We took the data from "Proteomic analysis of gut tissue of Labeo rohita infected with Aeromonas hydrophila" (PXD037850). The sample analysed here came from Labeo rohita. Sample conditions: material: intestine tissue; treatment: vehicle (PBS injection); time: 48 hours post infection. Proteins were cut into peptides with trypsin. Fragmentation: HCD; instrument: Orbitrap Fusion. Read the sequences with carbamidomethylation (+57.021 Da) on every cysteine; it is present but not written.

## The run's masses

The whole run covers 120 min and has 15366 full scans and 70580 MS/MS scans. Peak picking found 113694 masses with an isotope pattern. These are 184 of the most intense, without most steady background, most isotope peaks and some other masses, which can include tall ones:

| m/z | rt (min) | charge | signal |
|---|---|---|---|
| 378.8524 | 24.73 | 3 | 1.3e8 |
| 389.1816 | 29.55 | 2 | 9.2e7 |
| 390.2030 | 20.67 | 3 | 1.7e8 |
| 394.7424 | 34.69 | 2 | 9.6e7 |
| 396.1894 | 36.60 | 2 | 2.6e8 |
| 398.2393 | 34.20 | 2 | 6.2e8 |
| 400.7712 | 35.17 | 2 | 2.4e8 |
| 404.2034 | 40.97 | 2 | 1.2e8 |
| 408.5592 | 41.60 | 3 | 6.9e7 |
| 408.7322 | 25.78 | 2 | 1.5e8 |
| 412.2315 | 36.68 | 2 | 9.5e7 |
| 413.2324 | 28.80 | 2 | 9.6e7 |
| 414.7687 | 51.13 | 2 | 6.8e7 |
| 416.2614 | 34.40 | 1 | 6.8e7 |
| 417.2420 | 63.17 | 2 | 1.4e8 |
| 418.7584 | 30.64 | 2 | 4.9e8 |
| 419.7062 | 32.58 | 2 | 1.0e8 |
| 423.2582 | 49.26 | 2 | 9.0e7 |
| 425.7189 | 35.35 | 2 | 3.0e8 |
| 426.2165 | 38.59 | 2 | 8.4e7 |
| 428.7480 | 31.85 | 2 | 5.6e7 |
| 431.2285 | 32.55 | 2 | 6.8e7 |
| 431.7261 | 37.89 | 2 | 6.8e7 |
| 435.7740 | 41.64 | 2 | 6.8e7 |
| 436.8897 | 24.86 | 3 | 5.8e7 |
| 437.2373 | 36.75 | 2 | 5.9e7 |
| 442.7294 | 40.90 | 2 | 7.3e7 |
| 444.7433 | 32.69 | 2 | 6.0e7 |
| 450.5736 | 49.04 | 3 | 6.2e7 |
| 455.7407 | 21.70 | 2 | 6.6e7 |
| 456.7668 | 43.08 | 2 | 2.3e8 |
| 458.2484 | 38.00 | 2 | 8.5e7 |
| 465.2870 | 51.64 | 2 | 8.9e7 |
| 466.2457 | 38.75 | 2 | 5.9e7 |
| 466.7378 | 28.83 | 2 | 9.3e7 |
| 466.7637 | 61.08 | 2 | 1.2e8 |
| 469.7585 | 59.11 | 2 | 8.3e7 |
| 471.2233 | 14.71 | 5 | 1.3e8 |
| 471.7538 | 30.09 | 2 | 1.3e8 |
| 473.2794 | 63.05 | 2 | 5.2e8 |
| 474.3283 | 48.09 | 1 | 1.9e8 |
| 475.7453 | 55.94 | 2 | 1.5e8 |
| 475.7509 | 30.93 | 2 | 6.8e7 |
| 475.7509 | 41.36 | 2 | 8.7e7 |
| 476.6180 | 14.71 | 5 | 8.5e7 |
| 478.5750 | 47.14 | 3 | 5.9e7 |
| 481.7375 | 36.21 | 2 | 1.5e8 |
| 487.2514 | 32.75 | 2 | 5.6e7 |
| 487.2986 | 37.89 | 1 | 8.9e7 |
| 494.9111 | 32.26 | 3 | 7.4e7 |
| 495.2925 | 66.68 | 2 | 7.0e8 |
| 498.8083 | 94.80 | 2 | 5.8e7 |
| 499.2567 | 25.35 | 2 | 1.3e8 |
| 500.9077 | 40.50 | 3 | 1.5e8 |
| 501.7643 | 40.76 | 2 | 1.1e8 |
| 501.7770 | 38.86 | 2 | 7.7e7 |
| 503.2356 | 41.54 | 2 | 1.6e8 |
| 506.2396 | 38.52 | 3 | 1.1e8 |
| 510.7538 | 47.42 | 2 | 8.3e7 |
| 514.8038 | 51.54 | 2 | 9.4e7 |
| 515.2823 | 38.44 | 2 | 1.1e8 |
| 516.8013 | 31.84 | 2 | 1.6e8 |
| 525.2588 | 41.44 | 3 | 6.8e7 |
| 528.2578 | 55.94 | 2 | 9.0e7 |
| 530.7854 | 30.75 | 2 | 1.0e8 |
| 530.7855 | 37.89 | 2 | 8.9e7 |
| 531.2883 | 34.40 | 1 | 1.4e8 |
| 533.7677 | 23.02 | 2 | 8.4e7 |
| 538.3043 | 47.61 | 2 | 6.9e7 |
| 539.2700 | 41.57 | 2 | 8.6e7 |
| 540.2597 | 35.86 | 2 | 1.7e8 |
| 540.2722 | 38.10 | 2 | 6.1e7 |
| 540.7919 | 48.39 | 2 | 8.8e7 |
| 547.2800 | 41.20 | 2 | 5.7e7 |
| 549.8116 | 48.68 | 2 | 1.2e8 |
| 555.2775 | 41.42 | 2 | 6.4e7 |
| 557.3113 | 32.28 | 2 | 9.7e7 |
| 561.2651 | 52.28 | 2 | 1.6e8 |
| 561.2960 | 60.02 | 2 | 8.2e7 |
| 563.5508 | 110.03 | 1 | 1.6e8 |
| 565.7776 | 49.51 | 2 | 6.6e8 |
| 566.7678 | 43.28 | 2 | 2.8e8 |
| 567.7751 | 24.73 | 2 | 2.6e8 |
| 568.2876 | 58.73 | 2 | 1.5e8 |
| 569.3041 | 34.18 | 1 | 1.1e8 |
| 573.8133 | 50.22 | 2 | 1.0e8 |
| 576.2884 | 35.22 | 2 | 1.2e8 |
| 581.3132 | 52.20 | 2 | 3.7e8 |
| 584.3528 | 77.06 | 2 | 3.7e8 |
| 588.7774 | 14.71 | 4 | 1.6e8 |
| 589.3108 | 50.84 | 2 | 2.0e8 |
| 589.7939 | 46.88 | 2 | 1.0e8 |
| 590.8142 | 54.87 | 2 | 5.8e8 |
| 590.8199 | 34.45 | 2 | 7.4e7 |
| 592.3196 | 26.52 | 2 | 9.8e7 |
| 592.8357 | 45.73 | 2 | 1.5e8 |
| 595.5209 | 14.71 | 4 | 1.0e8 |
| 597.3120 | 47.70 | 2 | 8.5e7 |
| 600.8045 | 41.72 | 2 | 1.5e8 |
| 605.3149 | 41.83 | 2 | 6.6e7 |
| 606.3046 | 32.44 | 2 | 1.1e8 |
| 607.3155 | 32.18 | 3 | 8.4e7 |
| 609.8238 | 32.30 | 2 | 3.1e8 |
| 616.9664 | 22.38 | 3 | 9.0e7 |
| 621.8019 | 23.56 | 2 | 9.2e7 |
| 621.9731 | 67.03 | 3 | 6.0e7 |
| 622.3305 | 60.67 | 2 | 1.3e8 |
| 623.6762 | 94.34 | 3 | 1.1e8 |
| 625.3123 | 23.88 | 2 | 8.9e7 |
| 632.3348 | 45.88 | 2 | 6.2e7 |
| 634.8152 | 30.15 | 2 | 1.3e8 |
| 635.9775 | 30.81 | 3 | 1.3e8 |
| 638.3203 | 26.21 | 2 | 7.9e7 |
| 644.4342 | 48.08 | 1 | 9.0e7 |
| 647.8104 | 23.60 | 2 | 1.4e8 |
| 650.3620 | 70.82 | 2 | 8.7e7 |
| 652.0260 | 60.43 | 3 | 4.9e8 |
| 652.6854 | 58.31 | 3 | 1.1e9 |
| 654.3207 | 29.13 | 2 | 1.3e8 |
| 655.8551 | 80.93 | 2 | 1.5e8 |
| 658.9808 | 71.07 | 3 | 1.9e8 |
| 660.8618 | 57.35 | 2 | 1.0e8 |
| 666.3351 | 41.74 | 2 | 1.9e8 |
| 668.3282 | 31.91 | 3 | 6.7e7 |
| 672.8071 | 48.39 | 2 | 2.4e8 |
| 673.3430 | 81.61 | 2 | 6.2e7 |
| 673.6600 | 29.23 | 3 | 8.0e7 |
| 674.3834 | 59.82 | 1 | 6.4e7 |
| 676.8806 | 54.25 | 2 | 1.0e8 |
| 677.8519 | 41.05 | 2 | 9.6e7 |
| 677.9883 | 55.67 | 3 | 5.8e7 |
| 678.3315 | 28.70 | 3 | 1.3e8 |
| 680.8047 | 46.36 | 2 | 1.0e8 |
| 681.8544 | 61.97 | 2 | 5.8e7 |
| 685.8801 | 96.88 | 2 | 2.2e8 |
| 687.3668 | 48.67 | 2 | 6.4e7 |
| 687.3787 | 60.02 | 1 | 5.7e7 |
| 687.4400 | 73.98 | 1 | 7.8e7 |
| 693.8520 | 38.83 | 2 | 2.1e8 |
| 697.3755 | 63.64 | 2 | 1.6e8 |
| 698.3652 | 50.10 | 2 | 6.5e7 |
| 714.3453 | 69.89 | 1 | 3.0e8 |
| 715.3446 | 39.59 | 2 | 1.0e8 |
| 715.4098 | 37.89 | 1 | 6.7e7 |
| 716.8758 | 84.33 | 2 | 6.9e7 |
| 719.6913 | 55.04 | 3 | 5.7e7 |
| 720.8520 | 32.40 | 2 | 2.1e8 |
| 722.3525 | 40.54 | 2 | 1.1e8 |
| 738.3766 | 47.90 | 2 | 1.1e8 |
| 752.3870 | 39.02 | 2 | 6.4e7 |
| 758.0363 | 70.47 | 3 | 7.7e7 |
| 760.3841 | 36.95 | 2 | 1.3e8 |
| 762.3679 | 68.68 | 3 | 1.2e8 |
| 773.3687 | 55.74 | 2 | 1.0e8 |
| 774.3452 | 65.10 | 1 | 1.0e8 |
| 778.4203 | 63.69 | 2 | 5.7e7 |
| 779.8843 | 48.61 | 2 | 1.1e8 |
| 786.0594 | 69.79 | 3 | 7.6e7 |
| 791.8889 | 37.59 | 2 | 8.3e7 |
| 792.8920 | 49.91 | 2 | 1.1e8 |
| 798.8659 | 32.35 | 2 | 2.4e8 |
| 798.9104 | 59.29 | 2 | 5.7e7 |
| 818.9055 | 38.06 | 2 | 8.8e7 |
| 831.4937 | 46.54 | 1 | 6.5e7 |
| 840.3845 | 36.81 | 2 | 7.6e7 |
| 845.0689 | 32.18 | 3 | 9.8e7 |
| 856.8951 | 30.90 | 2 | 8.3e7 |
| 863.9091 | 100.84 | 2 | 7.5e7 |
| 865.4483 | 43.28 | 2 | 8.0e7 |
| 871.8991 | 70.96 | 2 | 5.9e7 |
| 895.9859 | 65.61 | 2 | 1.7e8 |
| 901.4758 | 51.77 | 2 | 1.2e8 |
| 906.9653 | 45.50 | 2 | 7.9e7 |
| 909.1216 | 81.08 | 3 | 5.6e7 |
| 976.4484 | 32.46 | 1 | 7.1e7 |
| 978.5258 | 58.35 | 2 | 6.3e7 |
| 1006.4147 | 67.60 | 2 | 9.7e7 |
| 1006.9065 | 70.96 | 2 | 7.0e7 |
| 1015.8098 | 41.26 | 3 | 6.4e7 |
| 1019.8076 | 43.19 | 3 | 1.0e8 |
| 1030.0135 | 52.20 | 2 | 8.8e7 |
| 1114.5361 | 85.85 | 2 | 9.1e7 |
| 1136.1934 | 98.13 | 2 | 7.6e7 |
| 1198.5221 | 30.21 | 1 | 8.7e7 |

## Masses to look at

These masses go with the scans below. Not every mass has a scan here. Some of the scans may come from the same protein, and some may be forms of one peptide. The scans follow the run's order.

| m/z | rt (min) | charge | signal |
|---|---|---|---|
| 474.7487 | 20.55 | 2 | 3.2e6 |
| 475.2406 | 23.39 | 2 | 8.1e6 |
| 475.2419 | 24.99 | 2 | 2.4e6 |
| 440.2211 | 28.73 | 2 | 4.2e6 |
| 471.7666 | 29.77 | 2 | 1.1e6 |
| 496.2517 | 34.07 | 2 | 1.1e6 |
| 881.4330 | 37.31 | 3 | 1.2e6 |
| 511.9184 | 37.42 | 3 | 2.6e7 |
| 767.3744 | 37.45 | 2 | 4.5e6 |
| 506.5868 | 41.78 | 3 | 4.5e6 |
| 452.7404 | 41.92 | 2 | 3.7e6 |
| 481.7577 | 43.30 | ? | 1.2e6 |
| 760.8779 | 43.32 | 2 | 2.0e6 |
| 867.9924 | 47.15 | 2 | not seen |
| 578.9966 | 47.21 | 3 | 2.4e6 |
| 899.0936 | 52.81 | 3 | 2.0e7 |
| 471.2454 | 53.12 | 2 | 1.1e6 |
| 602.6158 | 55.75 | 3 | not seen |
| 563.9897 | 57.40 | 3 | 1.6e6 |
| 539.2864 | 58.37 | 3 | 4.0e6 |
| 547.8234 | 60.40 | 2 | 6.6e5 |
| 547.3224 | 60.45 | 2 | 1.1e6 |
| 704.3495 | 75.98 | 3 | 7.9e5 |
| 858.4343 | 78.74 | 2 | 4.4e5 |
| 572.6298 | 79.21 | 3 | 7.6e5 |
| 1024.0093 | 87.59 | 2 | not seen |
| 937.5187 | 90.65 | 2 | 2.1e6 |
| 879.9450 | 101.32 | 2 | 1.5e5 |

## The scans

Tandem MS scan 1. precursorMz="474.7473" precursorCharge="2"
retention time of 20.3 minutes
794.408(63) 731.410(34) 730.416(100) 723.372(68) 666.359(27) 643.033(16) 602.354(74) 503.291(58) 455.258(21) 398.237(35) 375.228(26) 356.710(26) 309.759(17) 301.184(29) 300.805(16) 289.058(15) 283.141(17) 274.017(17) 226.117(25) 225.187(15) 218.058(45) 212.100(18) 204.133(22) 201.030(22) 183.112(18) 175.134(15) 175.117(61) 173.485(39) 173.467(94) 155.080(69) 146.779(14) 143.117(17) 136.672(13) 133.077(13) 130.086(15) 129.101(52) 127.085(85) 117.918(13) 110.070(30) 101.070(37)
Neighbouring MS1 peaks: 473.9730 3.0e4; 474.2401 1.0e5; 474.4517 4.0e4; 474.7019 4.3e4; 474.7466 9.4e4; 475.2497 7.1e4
Proposed sequence: GPAGPNGPPGK
Posterior probability: 99%
From: Collagen alpha-2(I) chain (H4Q32_006144, A0ABQ8LQA5)
Identified fragments: 127.085 a2; 129.101 y1-H2O; 130.086 y1-NH3; 155.080 b2; 204.133 y2; 226.117 b3; 283.141 b4; 301.184 y3; 398.237 y4; 455.258 y5; 666.359 y7; 723.372 y8; 794.408 y9

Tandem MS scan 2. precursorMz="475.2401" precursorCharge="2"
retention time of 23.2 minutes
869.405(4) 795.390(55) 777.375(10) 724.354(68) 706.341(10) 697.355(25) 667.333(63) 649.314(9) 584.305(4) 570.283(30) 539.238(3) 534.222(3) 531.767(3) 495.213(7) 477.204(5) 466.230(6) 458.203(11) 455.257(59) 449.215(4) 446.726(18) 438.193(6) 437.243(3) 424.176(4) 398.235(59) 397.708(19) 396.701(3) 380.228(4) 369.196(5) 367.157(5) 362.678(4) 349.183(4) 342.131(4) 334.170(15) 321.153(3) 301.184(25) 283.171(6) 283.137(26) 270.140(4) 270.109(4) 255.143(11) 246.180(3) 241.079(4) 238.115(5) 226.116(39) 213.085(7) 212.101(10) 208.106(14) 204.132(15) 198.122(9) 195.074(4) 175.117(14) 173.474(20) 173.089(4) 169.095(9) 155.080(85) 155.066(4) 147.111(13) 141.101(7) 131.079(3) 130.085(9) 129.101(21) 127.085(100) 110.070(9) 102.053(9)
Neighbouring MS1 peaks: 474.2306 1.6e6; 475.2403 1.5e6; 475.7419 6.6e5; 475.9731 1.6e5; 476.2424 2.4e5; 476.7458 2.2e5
Relative to scan 1, this peptide measures about 0.99 Da heavier. Shared peaks include that scan's b2, b3, b4, y2, y3, y4 and y5. Shifted by that mass: scan 1's y7 to 667.333, y8 to 724.354, y9 to 795.390.
Proposed sequence: GPAGPN[+0.9840]GPPGK
Posterior probability: 99%
From: Collagen alpha-2(I) chain (H4Q32_006144, A0ABQ8LQA5)
Identified fragments: 127.085 a2; 129.101 y1-H2O; 130.085 y1-NH3; 141.101 internal PA-CO; 147.111 y1; 155.080 b2; 169.095 internal PA; 198.122 a3; 204.132 y2; 208.106 b3-H2O; 213.085 internal PN[+0.9840]; 226.116 b3; 255.143 a4; 283.137 b4; 283.171 y3-H2O; 301.184 y3; 334.170 y7(2+); 362.678 y8(2+); 367.157 internal PN[+0.9840]GP; 398.235 y4; 438.193 internal PAGPN[+0.9840]; 446.726 y10(2+); 455.257 y5; 466.230 prec-H2O(2+); 477.204 b6-H2O; 495.213 b6; 534.222 b7-H2O; 570.283 y6; 667.333 y7; 724.354 y8; 795.390 y9

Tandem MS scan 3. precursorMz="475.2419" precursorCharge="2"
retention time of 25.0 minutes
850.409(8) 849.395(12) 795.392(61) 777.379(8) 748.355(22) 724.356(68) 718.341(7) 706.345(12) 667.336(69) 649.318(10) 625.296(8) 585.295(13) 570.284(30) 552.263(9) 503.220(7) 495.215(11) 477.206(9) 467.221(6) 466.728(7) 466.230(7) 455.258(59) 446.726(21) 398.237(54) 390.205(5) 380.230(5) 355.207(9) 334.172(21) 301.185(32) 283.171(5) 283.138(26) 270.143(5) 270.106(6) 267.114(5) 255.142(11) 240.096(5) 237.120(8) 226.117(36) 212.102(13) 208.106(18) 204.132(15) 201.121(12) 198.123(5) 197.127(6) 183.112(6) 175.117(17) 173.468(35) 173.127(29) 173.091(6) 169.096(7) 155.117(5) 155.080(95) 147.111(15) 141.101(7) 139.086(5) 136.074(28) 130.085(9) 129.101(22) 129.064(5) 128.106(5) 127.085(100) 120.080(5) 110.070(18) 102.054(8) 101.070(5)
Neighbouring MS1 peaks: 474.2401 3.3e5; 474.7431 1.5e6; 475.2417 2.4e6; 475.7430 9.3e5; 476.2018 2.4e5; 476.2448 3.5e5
Same precursor as scan 2, but 2 min later. The peaks in common include scan 2's y4, y5, y6, y7, y7(2+), y8, y9 and y10(2+).
Proposed sequence: GPAGPN[+0.9840]GPPGK
Posterior probability: 99%
From: Collagen alpha-2(I) chain (H4Q32_006144, A0ABQ8LQA5)
Identified fragments: 101.070 internal AG-CO; 127.085 a2; 129.064 internal AG; 129.101 y1-H2O; 130.085 y1-NH3; 141.101 internal PA-CO; 147.111 y1; 155.080 b2; 169.096 internal PA; 198.123 a3; 204.132 y2; 208.106 b3-H2O; 226.117 b3; 255.142 a4; 270.106 internal GPN[+0.9840]; 283.138 b4; 301.185 y3; 334.172 y7(2+); 398.237 y4; 446.726 y10(2+); 455.258 y5; 466.230 prec-H2O(2+); 466.728 prec-NH3(2+); 467.221 a6; 477.206 b6-H2O; 495.215 b6; 570.284 y6; 667.336 y7; 724.356 y8; 795.392 y9

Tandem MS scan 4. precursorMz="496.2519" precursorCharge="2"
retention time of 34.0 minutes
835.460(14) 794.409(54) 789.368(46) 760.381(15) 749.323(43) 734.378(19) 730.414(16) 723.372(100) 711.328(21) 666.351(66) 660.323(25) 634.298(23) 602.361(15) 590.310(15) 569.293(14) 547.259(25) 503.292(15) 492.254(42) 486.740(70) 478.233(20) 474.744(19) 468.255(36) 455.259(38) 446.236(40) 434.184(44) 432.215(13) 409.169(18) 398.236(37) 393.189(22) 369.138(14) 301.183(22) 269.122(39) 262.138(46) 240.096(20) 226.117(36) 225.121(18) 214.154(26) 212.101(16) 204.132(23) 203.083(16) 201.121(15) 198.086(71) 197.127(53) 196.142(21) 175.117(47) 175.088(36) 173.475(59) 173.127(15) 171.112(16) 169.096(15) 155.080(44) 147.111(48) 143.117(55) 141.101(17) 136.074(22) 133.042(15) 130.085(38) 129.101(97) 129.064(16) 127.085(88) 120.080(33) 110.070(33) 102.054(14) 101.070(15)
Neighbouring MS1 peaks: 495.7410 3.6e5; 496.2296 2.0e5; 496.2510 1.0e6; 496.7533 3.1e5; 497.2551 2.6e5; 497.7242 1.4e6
Relative to scan 1, this peptide measures about 43.01 Da heavier. Recurring here: scan 1's y2, y3, y4, y5, y7, y8 and y9. Shifted by that mass: that scan's b2 to 198.086, b3 to 269.122.
Proposed sequence: [+43.0058]-GPAGPNGPPGK
Posterior probability: 85%
From: Collagen alpha-2(I) chain (H4Q32_006144, A0ABQ8LQA5)
Identified fragments: 129.101 y1-H2O; 130.085 y1-NH3; 147.111 y1; 198.086 b2; 204.132 y2; 226.117 internal PAG; 269.122 b3; 301.183 y3; 398.236 y4; 446.236 y10(2+); 455.259 y5; 569.293 y6; 666.351 y7; 723.372 y8; 794.409 y9

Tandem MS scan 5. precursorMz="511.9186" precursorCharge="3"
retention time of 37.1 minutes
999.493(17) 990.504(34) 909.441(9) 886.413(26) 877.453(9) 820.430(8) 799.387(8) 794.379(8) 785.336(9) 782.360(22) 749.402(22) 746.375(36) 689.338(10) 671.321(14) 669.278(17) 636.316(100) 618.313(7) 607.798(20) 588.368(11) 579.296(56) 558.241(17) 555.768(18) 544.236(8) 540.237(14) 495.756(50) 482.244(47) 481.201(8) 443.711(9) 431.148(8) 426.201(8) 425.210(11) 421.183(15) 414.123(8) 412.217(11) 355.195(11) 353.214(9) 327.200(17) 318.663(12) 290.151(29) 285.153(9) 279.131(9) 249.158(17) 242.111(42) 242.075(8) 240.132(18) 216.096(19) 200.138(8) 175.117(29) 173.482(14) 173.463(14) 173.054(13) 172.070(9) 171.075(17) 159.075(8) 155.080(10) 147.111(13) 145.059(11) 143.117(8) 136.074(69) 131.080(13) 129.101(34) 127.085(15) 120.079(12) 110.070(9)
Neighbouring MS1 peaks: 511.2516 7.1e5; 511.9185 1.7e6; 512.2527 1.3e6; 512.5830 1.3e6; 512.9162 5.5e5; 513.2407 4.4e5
Proposed sequence: DGSNGIP[+15.9949]GAIGPP[+15.9949]GHR
Posterior probability: 75%
From: Collagen alpha-2(I) chain (H4Q32_006144, A0ABQ8LQA5), if the peptide is right
Identified fragments: 110.070 imm. H; 127.085 internal GP-CO; 145.059 a2; 155.080 internal GP; 171.075 internal P[+15.9949]G; 172.070 internal NG; 173.054 b2; 175.117 y1; 242.075 b3-H2O; 242.111 internal P[+15.9949]GA; 285.153 internal NGI; 290.151 y5(2+); 318.663 y6(2+); 355.195 internal IP[+15.9949]GA; 412.217 internal P[+15.9949]GAIG; 414.123 b5-NH3; 431.148 b5; 482.244 y4; 495.756 y10(2+); 544.236 b6; 579.296 y5; 636.316 y6; 749.402 y7; 785.336 b9; 820.430 y8; 877.453 y9; 990.504 y10

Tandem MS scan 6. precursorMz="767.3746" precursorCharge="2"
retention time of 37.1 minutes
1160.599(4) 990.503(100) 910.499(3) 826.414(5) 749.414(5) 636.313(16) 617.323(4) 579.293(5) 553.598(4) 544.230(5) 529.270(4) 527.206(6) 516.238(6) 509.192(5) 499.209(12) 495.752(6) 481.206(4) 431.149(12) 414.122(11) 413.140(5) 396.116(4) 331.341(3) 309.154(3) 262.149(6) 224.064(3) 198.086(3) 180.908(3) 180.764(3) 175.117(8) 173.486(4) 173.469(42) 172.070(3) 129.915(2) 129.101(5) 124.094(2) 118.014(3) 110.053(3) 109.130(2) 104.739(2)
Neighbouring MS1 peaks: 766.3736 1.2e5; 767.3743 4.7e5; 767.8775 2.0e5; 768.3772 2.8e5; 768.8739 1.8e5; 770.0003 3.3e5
Proposed sequence: DGSNGIP[+15.9949]GAIGPP[+15.9949]GHR
Posterior probability: 35%
From: Collagen alpha-2(I) chain (H4Q32_006144, A0ABQ8LQA5), if the peptide is right
Identified fragments: 172.070 internal NG; 175.117 y1; 413.140 b5-H2O; 414.122 b5-NH3; 431.149 b5; 495.752 y10(2+); 516.238 a6; 527.206 b6-NH3; 544.230 b6; 579.293 y5; 636.313 y6; 990.503 y10; 1160.599 y12

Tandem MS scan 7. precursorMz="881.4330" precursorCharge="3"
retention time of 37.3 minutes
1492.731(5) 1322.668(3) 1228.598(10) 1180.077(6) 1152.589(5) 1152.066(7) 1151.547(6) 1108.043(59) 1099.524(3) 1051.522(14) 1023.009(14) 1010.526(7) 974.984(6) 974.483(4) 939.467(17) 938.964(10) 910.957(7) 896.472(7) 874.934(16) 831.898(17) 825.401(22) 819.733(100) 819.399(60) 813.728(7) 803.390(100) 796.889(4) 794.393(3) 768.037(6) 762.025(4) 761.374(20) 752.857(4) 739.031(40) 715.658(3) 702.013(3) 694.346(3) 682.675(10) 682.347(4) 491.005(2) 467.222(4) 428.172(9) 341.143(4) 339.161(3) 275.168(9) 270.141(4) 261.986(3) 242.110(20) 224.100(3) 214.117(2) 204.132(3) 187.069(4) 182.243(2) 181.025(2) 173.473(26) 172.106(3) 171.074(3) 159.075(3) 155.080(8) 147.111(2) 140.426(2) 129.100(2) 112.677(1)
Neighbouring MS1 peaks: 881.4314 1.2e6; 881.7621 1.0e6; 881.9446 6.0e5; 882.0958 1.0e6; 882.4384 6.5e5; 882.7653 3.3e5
Proposed sequence: GEPGSP[+15.9949]GPAGAVGAP[+15.9949]GPNGPSGAVGRP[+15.9949]GNR
Posterior probability: 30%
From: Collagen alpha-2(I) chain (H4Q32_006144, A0ABQ8LQA5), if the peptide is right
Identified fragments: 159.075 a2; 187.069 b2; 224.100 internal PGS-H2O; 242.110 internal PGS; 339.161 internal P[+15.9949]GPA; 341.143 b4; 428.172 b5; 467.222 internal P[+15.9949]GPAGA; 752.857 y16-NH3(2+); 761.374 y16(2+); 796.889 y17(2+); 819.399 y28(3+); 819.733 y28(3+) 13C; 825.401 y18(2+); 874.934 y19(2+); 938.964 y21(2+); 939.467 y21(2+) 13C; 974.483 y22(2+); 974.984 y22(2+) 13C; 1023.009 y23(2+); 1051.522 y24(2+); 1099.524 y25-NH3(2+); 1108.043 y25(2+); 1151.547 y26(2+); 1180.077 y27(2+); 1228.598 y28(2+)

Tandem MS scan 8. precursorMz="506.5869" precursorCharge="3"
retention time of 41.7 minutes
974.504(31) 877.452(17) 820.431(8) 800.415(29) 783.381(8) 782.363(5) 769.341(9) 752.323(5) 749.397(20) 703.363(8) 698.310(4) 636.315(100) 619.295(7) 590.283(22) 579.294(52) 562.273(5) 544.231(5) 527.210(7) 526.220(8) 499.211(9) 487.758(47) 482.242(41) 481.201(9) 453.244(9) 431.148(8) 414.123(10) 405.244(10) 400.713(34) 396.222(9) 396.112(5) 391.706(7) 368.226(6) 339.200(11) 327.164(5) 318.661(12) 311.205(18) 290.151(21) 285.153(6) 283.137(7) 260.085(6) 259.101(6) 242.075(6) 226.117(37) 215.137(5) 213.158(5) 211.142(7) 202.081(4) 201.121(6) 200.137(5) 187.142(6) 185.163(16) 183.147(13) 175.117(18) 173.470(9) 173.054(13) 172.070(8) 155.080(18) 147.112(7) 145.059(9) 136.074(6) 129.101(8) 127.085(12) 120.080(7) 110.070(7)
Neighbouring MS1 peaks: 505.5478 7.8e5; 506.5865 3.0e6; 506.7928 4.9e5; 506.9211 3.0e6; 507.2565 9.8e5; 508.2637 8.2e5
Proposed sequence: DGSNGIPGAIGPP[+15.9949]GHR
Posterior probability: 70%
From: Collagen alpha-2(I) chain (H4Q32_006144, A0ABQ8LQA5), if the peptide is right
Identified fragments: 110.070 imm. H; 127.085 internal PG-CO; 145.059 a2; 155.080 internal PG; 172.070 internal NG; 173.054 b2; 175.117 y1; 183.147 internal IP-CO; 202.081 internal SN; 211.142 internal IP; 226.117 internal PGA; 242.075 b3-H2O; 259.101 internal GSN; 260.085 b3; 285.153 internal NGI; 290.151 y5(2+); 318.661 y6(2+); 339.200 internal IPGA; 396.222 internal PGAIG; 414.123 b5-NH3; 431.148 b5; 482.242 y4; 487.758 y10(2+); 526.220 b6-H2O; 544.231 b6; 562.273 y5-NH3; 579.294 y5; 619.295 y6-NH3; 636.315 y6; 698.310 b8; 749.397 y7; 769.341 b9; 820.431 y8; 877.452 y9; 974.504 y10

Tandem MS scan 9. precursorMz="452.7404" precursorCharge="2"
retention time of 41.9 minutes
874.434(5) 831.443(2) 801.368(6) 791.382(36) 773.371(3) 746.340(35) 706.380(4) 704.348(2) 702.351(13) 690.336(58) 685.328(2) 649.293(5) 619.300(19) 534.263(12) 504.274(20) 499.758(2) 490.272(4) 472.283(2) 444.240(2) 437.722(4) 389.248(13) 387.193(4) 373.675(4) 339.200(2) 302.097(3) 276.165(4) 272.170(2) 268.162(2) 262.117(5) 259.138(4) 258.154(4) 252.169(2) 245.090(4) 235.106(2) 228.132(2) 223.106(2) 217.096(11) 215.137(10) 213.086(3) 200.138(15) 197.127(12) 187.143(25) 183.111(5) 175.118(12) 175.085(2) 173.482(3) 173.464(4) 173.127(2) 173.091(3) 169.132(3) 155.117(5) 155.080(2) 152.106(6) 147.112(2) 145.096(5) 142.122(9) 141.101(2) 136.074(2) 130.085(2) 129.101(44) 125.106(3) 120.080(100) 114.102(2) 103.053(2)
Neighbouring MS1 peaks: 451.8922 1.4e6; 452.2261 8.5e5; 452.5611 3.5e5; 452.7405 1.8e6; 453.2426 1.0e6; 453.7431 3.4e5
Proposed sequence: LTADDLTR
Posterior probability: 99%
From: Cytochrome b-c1 complex subunit mitochondrial-like protein (ROHU_028871, A0A498M3I4)
Identified fragments: 175.118 y1; 187.143 a2; 197.127 b2-H2O; 215.137 b2; 258.154 y2-H2O; 259.138 y2-NH3; 268.162 b3-H2O; 276.165 y2; 302.097 internal ADD; 387.193 y7-H2O(2+); 389.248 y3; 504.274 y4; 619.300 y5; 690.336 y6; 773.371 y7-H2O; 791.382 y7

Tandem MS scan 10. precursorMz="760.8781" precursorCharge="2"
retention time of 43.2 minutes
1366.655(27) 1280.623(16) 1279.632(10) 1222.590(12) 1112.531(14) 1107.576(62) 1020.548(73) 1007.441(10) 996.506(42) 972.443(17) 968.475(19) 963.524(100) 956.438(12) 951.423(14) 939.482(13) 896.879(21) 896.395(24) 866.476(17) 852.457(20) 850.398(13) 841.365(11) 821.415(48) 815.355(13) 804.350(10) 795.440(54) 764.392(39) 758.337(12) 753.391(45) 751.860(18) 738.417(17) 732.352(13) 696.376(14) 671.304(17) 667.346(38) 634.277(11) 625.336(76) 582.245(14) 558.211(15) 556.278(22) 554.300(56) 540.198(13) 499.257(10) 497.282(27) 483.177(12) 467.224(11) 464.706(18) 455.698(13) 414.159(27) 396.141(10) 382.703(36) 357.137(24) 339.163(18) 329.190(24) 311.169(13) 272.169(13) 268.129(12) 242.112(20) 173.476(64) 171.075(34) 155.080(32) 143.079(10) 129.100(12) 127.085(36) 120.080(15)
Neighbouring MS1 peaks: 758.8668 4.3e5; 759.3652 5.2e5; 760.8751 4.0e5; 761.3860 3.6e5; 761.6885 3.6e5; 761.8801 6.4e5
Proposed sequence: GPSGDSGPAGIAGPAGPR
Posterior probability: 99%
From: Collagen alpha-2(I) chain (H4Q32_006144, A0ABQ8LQA5)
Identified fragments: 127.085 a2; 155.080 b2; 242.112 b3; 272.169 y2; 329.190 y3; 357.137 internal PSGD; 396.141 b5-H2O; 414.159 b5; 483.177 b6-H2O; 497.282 y5; 540.198 b7-H2O; 554.300 y6; 558.211 b7; 625.336 y7; 732.352 y17(2+); 738.417 y8; 751.860 prec-H2O(2+); 795.440 y9; 866.476 y10; 896.395 b11; 963.524 y11; 1020.548 y12; 1107.576 y13; 1222.590 y14; 1279.632 y15; 1366.655 y16

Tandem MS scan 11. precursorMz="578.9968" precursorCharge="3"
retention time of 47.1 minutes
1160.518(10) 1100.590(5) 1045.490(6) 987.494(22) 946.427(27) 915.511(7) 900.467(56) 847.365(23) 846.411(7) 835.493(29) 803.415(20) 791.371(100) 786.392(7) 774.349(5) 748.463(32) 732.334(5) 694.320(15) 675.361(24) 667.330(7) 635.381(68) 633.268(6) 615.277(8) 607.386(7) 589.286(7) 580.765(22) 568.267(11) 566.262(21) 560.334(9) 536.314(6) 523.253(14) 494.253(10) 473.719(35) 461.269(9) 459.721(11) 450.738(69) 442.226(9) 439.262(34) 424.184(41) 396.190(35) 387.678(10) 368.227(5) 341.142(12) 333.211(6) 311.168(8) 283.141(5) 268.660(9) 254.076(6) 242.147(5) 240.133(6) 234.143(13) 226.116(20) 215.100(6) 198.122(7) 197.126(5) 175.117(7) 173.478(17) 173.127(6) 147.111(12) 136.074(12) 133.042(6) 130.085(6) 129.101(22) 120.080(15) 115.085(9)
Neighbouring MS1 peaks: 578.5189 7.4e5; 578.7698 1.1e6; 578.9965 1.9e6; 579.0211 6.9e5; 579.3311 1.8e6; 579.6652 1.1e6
Proposed sequence: KPAAAPVLSPQDVQVSK
Posterior probability: 99%
From: Cytochrome b-c1 complex subunit mitochondrial-like protein (ROHU_028871, A0A498M3I4)
Identified fragments: 129.101 y1-H2O; 130.085 y1-NH3; 147.111 y1; 197.126 internal PV; 198.122 internal PQ-CO; 215.100 internal DV; 226.116 internal PQ; 234.143 y2; 240.133 internal PAA; 268.660 b6(2+); 311.168 internal PAAA; 333.211 y3; 341.142 internal PQD; 368.227 b4; 439.262 b5; 442.226 y8-NH3(2+); 450.738 y8(2+); 461.269 y4; 494.253 y9(2+); 536.314 b6; 560.334 y5; 568.267 internal PQDVQ; 607.386 a7; 635.381 b7; 667.330 internal PQDVQV; 675.361 y6; 748.463 b8; 786.392 y7-NH3; 803.415 y7; 835.493 b9; 900.467 y8; 915.511 b10-NH3; 987.494 y9; 1100.590 y10

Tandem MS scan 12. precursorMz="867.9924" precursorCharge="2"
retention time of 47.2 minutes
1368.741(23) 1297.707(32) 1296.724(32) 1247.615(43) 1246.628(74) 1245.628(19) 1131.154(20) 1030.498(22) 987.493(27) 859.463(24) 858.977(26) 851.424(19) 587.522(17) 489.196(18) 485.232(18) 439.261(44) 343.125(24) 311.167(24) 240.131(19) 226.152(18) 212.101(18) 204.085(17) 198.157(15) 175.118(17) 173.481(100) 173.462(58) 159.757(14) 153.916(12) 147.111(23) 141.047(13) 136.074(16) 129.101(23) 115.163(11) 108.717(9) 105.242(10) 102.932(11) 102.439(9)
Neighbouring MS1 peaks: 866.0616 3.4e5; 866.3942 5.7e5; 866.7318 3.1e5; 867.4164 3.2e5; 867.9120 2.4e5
Same neutral mass as scan 11, at another charge and at about the same time. Shared peaks include that scan's b5, y1 and y9.
Proposed sequence: KPAAAPVLSPQDVQVSK
Posterior probability: 90%
From: Cytochrome b-c1 complex subunit mitochondrial-like protein (ROHU_028871, A0A498M3I4)
Identified fragments: 129.101 y1-H2O; 147.111 y1; 198.157 a2; 226.152 b2; 240.131 internal PAA; 311.167 internal PAAA; 439.261 b5; 858.977 prec-H2O(2+); 859.463 prec-NH3(2+); 987.493 y9

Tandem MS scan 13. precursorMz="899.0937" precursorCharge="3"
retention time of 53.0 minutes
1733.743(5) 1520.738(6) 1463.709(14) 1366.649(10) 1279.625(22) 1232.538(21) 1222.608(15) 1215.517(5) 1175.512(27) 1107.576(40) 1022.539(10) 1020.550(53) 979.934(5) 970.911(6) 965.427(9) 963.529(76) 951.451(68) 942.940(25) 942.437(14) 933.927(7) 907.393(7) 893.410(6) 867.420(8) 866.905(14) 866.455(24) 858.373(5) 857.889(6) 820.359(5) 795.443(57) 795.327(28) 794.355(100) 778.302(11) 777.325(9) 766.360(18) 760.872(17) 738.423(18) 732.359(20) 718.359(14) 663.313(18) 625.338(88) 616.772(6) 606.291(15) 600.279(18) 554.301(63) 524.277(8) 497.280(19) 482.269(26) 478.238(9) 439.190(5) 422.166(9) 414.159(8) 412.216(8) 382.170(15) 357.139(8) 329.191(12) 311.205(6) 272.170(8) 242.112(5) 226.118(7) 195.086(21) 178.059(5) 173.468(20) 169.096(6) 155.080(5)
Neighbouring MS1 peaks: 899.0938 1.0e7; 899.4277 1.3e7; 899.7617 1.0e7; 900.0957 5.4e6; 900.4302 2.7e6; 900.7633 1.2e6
Compared with scan 10, this peptide measures about 1174.52 Da heavier. The peaks in common include scan 10's y9, y11, y12, y13, y14, y15, y16 and y17(2+).
Proposed sequence: GHP[+15.9949]GLQGMP[+15.9949]GPNGPSGDSGPAGIAGPAGPR
Posterior probability: 70%
From: Collagen alpha-2(I) chain (H4Q32_006144, A0ABQ8LQA5), if the peptide is right
Identified fragments: 155.080 internal GP; 169.096 internal PA; 195.086 b2; 226.118 internal GPA; 242.112 internal GPS; 272.170 y2; 329.191 y3; 357.139 internal PSGD; 382.170 internal P[+15.9949]GPN; 412.216 internal P[+15.9949]GLQ; 439.190 internal P[+15.9949]GPNG; 478.238 b5; 482.269 y11(2+); 497.280 y5; 554.301 y6; 600.279 internal P[+15.9949]GLQGM; 606.291 b6; 616.772 b13(2+); 625.338 y7; 663.313 b7; 732.359 y17(2+); 738.423 y8; 760.872 y18(2+); 766.360 a8; 777.325 b8-NH3; 794.355 b8; 795.443 y9; 893.410 prec-NH3(3+); 907.393 b9; 942.437 y22-H2O(2+); 942.940 y22-NH3(2+); 951.451 y22(2+); 963.529 y11; 970.911 b22-NH3(2+); 1020.550 y12; 1107.576 y13; 1175.512 b12; 1215.517 b13-NH3; 1222.608 y14; 1232.538 b13; 1279.625 y15; 1366.649 y16; 1463.709 y17; 1520.738 y18

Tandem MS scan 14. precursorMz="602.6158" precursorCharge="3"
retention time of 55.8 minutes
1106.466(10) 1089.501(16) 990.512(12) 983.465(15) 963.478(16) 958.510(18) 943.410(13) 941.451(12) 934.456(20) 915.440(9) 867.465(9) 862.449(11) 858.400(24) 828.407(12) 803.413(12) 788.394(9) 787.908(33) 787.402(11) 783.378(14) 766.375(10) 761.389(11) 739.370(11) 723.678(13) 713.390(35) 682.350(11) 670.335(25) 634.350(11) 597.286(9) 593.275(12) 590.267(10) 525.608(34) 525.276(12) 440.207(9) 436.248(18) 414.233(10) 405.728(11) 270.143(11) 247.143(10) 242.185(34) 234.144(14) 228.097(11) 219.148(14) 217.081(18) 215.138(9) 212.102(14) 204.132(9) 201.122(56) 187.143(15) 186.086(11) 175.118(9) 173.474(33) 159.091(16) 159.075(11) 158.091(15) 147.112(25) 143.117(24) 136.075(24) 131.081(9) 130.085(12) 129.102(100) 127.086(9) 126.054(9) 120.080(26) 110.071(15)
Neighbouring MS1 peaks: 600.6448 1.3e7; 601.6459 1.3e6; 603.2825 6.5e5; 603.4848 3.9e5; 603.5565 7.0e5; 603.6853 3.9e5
Proposed sequence: NALSNSLYCPDHMVGK
Posterior probability: 90%
From: Cytochrome b-c1 complex subunit mitochondrial-like protein (ROHU_028871, A0A498M3I4)
Identified fragments: 110.071 imm. H; 129.102 y1-H2O; 130.085 y1-NH3; 136.075 imm. Y; 147.112 y1; 158.091 a2; 186.086 b2; 204.132 y2; 682.350 b7-H2O; 783.378 y7; 943.410 y8; 1106.466 y9

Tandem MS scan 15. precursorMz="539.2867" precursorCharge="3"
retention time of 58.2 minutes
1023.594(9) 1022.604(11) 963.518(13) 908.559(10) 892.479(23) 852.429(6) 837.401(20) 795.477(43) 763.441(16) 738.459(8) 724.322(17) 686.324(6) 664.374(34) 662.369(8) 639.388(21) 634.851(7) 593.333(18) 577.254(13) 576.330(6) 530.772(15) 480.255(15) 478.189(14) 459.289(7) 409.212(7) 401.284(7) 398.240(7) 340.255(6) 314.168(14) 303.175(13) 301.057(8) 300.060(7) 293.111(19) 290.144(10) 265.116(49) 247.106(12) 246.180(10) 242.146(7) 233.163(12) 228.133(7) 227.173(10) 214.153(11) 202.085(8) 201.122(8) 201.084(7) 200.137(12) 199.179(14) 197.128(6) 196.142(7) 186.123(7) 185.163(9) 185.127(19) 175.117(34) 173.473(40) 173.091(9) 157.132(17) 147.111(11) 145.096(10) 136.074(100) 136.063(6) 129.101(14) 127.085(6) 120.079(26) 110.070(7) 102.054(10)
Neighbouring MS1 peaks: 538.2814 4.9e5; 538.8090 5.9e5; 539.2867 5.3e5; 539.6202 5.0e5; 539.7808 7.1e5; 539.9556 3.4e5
Proposed sequence: YETAENLGVTHILR
Posterior probability: 99%
From: Cytochrome b-c1 complex subunit mitochondrial-like protein (ROHU_028871, A0A498M3I4)
Identified fragments: 102.054 imm. E; 110.070 imm. H; 136.074 imm. Y; 175.117 y1; 265.116 a2; 293.111 b2; 398.240 y7(2+); 401.284 y3; 576.330 y10(2+); 639.388 y5; 662.369 y12(2+); 738.459 y6; 795.477 y7; 908.559 y8; 1022.604 y9

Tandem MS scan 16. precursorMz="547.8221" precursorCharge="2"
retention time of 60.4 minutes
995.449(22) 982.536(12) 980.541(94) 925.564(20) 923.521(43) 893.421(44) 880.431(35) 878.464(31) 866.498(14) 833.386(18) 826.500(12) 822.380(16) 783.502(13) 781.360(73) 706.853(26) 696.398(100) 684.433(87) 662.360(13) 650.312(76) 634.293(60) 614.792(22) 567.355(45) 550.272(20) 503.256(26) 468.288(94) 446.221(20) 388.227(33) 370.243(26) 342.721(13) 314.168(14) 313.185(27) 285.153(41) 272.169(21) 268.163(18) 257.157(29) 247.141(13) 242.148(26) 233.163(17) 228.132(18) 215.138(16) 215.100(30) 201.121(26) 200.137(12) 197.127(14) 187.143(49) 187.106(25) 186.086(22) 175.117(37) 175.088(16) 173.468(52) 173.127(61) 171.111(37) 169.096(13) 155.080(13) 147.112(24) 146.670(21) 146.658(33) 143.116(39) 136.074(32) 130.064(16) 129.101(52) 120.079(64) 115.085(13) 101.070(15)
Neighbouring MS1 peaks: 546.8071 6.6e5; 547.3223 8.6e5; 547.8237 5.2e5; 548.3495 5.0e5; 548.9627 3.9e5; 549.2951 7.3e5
Proposed sequence: IGGGIEVPVPR with an M+1 precursor
Posterior probability: 99%
From: Cartilage acidic protein 1 (H4Q32_004736, A0ABQ8MZ16)
Identified fragments: 143.116 a2; 171.111 b2; 175.117 y1; 200.137 a3; 228.132 b3; 257.157 a4; 272.169 y2; 285.153 b4; 468.288 y4; 567.355 y5; 696.398 y6; 866.498 y8; 923.521 y9; 980.541 y10

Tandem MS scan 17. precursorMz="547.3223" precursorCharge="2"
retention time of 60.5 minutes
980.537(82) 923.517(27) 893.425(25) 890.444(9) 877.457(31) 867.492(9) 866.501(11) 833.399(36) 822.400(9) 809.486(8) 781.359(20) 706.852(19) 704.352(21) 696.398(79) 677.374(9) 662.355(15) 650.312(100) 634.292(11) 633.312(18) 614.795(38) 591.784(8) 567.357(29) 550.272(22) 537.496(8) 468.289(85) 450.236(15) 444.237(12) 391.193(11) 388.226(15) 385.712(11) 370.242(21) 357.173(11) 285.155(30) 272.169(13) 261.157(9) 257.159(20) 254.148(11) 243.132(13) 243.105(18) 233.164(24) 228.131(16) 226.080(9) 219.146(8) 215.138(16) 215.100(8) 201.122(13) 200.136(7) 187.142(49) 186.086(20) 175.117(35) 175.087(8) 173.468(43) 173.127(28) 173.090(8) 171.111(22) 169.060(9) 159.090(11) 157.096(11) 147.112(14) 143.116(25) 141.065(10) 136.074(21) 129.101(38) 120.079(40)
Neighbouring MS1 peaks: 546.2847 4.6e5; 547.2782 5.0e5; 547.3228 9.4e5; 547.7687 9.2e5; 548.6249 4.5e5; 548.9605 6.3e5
Proposed sequence: IGGGIEVPVPR
Posterior probability: 99%
From: Cartilage acidic protein 1 (H4Q32_004736, A0ABQ8MZ16)
Identified fragments: 143.116 a2; 171.111 b2; 175.117 y1; 200.136 a3; 228.131 b3; 257.159 a4; 272.169 y2; 285.155 b4; 357.173 internal GGIE; 468.289 y4; 567.357 y5; 696.398 y6; 809.486 y7; 866.501 y8; 923.517 y9; 980.537 y10

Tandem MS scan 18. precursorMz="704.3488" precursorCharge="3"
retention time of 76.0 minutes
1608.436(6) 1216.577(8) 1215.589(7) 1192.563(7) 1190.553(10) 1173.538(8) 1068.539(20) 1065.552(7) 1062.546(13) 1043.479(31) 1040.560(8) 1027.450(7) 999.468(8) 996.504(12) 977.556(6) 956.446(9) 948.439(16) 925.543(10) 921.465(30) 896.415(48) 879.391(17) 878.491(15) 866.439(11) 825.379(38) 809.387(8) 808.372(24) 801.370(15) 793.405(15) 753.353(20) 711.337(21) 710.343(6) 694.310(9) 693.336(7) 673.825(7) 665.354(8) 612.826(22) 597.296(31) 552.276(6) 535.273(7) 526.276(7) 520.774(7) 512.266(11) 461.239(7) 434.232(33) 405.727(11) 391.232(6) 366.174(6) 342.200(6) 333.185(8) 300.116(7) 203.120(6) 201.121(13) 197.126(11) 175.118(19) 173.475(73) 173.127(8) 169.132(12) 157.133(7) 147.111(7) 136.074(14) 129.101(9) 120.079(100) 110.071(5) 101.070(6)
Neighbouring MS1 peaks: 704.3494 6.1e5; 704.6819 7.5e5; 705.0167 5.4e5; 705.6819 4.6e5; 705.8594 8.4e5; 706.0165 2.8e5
Proposed sequence: ISVDHLQQFFANNYTSAR
Posterior probability: 99%
From: Cytochrome b-c1 complex subunit mitochondrial-like protein (ROHU_028871, A0A498M3I4)
Identified fragments: 101.070 imm. Q; 110.071 imm. H; 120.079 imm. F; 136.074 imm. Y; 173.127 a2; 175.118 y1; 201.121 b2; 333.185 y3; 366.174 internal DHL; 434.232 y4; 461.239 b8(2+); 552.276 b5; 597.296 y5; 665.354 b6; 693.336 y6-H2O; 694.310 y6-NH3; 711.337 y6; 793.405 b7; 825.379 y7; 879.391 y8-NH3; 896.415 y8; 921.465 b8; 999.468 y17(2+); 1043.479 y9; 1068.539 b9; 1173.538 y10-NH3; 1190.553 y10; 1215.589 b10

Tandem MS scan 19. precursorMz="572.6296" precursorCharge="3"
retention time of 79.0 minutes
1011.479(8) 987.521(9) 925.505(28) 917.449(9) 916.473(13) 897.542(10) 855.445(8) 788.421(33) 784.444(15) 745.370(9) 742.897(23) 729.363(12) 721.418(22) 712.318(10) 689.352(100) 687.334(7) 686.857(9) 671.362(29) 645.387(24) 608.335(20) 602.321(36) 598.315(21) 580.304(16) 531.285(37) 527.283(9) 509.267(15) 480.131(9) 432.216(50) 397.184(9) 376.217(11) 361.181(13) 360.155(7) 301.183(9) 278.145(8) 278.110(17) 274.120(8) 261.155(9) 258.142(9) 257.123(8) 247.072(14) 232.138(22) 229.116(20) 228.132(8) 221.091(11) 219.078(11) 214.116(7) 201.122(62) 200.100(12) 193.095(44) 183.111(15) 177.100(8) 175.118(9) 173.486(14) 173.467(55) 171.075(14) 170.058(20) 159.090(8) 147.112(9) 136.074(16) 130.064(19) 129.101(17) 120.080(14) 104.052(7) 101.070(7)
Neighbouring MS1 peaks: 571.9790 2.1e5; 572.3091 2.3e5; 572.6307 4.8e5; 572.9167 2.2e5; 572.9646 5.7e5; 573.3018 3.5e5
Proposed sequence: EVINAAMAQVSAVAEGR
Posterior probability: 99%
From: Cytochrome b-c1 complex subunit mitochondrial-like protein (ROHU_028871, A0A498M3I4)
Identified fragments: 101.070 imm. Q; 104.052 imm. M; 175.118 y1; 200.100 internal AQ; 201.122 a2; 228.132 internal IN; 229.116 b2; 232.138 y2; 257.123 internal NAA; 258.142 internal VSA; 274.120 internal AAM; 361.181 y3; 432.216 y4; 509.267 b5-H2O; 527.283 b5; 531.285 y5; 580.304 b6-H2O; 598.315 b6; 602.321 y6; 689.352 y7; 729.363 b7; 788.421 y8; 916.473 y9; 987.521 y10

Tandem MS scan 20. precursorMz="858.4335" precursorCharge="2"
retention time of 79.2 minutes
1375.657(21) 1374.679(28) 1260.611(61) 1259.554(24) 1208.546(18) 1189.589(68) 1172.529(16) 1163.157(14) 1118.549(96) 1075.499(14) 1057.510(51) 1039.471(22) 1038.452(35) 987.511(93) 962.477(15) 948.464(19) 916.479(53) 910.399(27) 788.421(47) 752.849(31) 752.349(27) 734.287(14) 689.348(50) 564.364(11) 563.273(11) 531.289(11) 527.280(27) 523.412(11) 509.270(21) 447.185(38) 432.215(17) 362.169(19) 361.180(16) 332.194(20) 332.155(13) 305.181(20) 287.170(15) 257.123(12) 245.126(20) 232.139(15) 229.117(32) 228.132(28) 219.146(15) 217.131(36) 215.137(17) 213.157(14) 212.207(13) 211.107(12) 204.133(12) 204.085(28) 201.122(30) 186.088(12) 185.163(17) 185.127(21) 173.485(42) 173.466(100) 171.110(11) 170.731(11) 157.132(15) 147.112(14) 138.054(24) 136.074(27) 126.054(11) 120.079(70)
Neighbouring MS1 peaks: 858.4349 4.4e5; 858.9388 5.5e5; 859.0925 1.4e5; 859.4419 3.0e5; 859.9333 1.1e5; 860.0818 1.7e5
Same neutral mass as scan 19, at another charge and at about the same time. Recurring here: that scan's y2, y3, y4, y5, y7, y8, y9 and y10.
Proposed sequence: EVINAAMAQVSAVAEGR
Posterior probability: 90%
From: Cytochrome b-c1 complex subunit mitochondrial-like protein (ROHU_028871, A0A498M3I4)
Identified fragments: 201.122 a2; 211.107 b2-H2O; 229.117 b2; 232.139 y2; 257.123 internal NAA; 361.180 y3; 432.215 y4; 509.270 b5-H2O; 527.280 b5; 531.289 y5; 689.348 y7; 788.421 y8; 916.479 y9; 987.511 y10; 1118.549 y11; 1189.589 y12; 1260.611 y13; 1374.679 y14

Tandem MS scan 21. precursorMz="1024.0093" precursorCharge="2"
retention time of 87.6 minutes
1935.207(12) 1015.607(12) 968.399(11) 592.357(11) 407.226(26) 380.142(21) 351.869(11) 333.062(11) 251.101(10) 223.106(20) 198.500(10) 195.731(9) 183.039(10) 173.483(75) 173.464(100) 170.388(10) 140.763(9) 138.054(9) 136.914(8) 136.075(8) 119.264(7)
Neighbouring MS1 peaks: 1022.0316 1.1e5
Proposed sequence: SYELCDTYPTVLVVPYK
Posterior probability: 85%
From: Myotubularin (ROHU_024155, A0A498MT66)
Identified fragments: 136.075 imm. Y; 223.106 a2; 251.101 b2; 380.142 b3; 407.226 y3; 1015.607 y9

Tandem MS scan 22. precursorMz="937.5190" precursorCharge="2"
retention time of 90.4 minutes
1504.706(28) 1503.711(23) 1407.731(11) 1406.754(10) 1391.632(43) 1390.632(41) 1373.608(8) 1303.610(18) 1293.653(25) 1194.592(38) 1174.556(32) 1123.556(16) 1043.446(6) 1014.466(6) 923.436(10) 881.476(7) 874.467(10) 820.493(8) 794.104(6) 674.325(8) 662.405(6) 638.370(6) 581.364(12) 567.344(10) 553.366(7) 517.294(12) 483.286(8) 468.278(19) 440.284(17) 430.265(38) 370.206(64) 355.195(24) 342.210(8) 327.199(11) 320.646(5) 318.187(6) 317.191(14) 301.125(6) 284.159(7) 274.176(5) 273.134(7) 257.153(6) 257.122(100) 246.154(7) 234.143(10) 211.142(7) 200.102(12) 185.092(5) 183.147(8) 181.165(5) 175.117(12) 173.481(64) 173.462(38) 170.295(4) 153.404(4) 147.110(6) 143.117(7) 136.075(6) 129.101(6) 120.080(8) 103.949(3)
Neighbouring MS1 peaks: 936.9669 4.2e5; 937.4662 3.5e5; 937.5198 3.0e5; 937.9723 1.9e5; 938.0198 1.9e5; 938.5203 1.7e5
Proposed sequence: LPSGLLVASLENYSPVSK
Posterior probability: 99%
From: Cytochrome b-c1 complex subunit mitochondrial-like protein (ROHU_028871, A0A498M3I4)
Identified fragments: 129.101 y1-H2O; 136.075 imm. Y; 147.110 y1; 183.147 a2; 211.142 b2; 234.143 y2; 284.159 internal SPV; 327.199 a4; 355.195 b4; 430.265 y4; 440.284 a5; 468.278 b5; 517.294 y5; 553.366 a6; 567.344 internal PSGLLV; 581.364 b6; 820.493 b9-H2O; 923.436 y8; 1123.556 y10; 1194.592 y11; 1293.653 y12; 1406.754 y13

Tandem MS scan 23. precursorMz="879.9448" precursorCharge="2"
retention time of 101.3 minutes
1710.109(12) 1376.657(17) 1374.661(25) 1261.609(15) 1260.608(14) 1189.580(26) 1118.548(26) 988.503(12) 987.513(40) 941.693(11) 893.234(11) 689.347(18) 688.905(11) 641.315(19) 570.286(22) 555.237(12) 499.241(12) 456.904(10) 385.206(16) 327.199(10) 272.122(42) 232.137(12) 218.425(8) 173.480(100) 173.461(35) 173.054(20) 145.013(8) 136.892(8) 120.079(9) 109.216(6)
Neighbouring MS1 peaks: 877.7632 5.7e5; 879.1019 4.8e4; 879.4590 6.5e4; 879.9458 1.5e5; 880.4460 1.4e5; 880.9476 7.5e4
Compared with scan 19, the neutral mass is about 43.01 Da heavier. The peaks in common include that scan's y2, y7 and y10. Moved by the same mass: that scan's b2 to 272.122, b5 to 570.286, b6 to 641.315.
Proposed sequence: [+43.0058]-EVINAAMAQVSAVAEGR
Posterior probability: 90%
From: Cytochrome b-c1 complex subunit mitochondrial-like protein (ROHU_028871, A0A498M3I4)
Identified fragments: 173.054 b1; 232.137 y2; 272.122 b2; 327.199 internal VIN; 385.206 b3; 499.241 b4; 570.286 b5; 641.315 b6; 689.347 y7; 987.513 y10; 1118.548 y11; 1189.580 y12; 1260.608 y13; 1261.609 y13 13C; 1374.661 y14

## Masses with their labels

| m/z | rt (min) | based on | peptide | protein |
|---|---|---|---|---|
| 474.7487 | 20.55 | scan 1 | GPAGPNGPPGK | Collagen alpha-2(I) chain (A0ABQ8LQA5) |
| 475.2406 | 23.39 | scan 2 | GPAGPN[+0.9840]GPPGK | Collagen alpha-2(I) chain (A0ABQ8LQA5) |
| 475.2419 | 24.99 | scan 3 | GPAGPN[+0.9840]GPPGK | Collagen alpha-2(I) chain (A0ABQ8LQA5) |
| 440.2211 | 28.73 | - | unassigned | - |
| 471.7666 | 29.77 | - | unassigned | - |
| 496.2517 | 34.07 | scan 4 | [+43.0058]-GPAGPNGPPGK | Collagen alpha-2(I) chain (A0ABQ8LQA5) |
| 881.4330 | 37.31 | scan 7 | GEPGSP[+15.9949]GPAGAVGAP[+15.9949]GPNGPSGAVGRP[+15.9949]GNR (only a guess) | Collagen alpha-2(I) chain (A0ABQ8LQA5), if the peptide is right |
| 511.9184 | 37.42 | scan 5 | DGSNGIP[+15.9949]GAIGPP[+15.9949]GHR (uncertain) | Collagen alpha-2(I) chain (A0ABQ8LQA5), if the peptide is right |
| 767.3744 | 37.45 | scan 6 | DGSNGIP[+15.9949]GAIGPP[+15.9949]GHR (only a guess) | Collagen alpha-2(I) chain (A0ABQ8LQA5), if the peptide is right |
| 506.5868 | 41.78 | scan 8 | DGSNGIPGAIGPP[+15.9949]GHR (uncertain) | Collagen alpha-2(I) chain (A0ABQ8LQA5), if the peptide is right |
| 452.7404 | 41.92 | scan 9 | LTADDLTR | Cytochrome b-c1 complex subunit mitochondrial-like protein (A0A498M3I4) |
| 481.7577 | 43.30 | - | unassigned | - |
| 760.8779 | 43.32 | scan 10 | GPSGDSGPAGIAGPAGPR | Collagen alpha-2(I) chain (A0ABQ8LQA5) |
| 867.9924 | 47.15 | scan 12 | KPAAAPVLSPQDVQVSK | Cytochrome b-c1 complex subunit mitochondrial-like protein (A0A498M3I4) |
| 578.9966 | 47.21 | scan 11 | KPAAAPVLSPQDVQVSK | Cytochrome b-c1 complex subunit mitochondrial-like protein (A0A498M3I4) |
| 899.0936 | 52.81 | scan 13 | GHP[+15.9949]GLQGMP[+15.9949]GPNGPSGDSGPAGIAGPAGPR (uncertain) | Collagen alpha-2(I) chain (A0ABQ8LQA5), if the peptide is right |
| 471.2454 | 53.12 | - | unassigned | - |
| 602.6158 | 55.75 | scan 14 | NALSNSLYCPDHMVGK | Cytochrome b-c1 complex subunit mitochondrial-like protein (A0A498M3I4) |
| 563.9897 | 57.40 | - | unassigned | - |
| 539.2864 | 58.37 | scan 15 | YETAENLGVTHILR | Cytochrome b-c1 complex subunit mitochondrial-like protein (A0A498M3I4) |
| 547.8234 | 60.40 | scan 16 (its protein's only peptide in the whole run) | IGGGIEVPVPR with an M+1 precursor | Cartilage acidic protein 1 (A0ABQ8MZ16) (rests on one peptide) |
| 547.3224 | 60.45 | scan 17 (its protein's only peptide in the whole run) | IGGGIEVPVPR | Cartilage acidic protein 1 (A0ABQ8MZ16) (rests on one peptide) |
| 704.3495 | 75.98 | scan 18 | ISVDHLQQFFANNYTSAR | Cytochrome b-c1 complex subunit mitochondrial-like protein (A0A498M3I4) |
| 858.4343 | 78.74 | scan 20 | EVINAAMAQVSAVAEGR | Cytochrome b-c1 complex subunit mitochondrial-like protein (A0A498M3I4) |
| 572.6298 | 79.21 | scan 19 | EVINAAMAQVSAVAEGR | Cytochrome b-c1 complex subunit mitochondrial-like protein (A0A498M3I4) |
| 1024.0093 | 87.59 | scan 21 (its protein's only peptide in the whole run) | SYELCDTYPTVLVVPYK | Myotubularin (A0A498MT66) (rests on one peptide) |
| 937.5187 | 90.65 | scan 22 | LPSGLLVASLENYSPVSK | Cytochrome b-c1 complex subunit mitochondrial-like protein (A0A498M3I4) |
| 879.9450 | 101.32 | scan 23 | [+43.0058]-EVINAAMAQVSAVAEGR | Cytochrome b-c1 complex subunit mitochondrial-like protein (A0A498M3I4) |

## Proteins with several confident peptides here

- Scans 1, 2, 3, 4 and 10: 2 peptides of Collagen alpha-2(I) chain (H4Q32_006144, A0ABQ8LQA5). These scans cover residues 1031-1059 of its 1357 residues. Scans 5, 6, 7, 8 and 13 may belong here too.
- Scans 9, 11, 12, 14, 15, 18, 19, 20, 22 and 23: 7 peptides of Cytochrome b-c1 complex subunit mitochondrial-like protein (ROHU_028871, A0A498M3I4). These scans cover residues 32-66, 77-90, 190-223 and 355-379 of its 460 residues.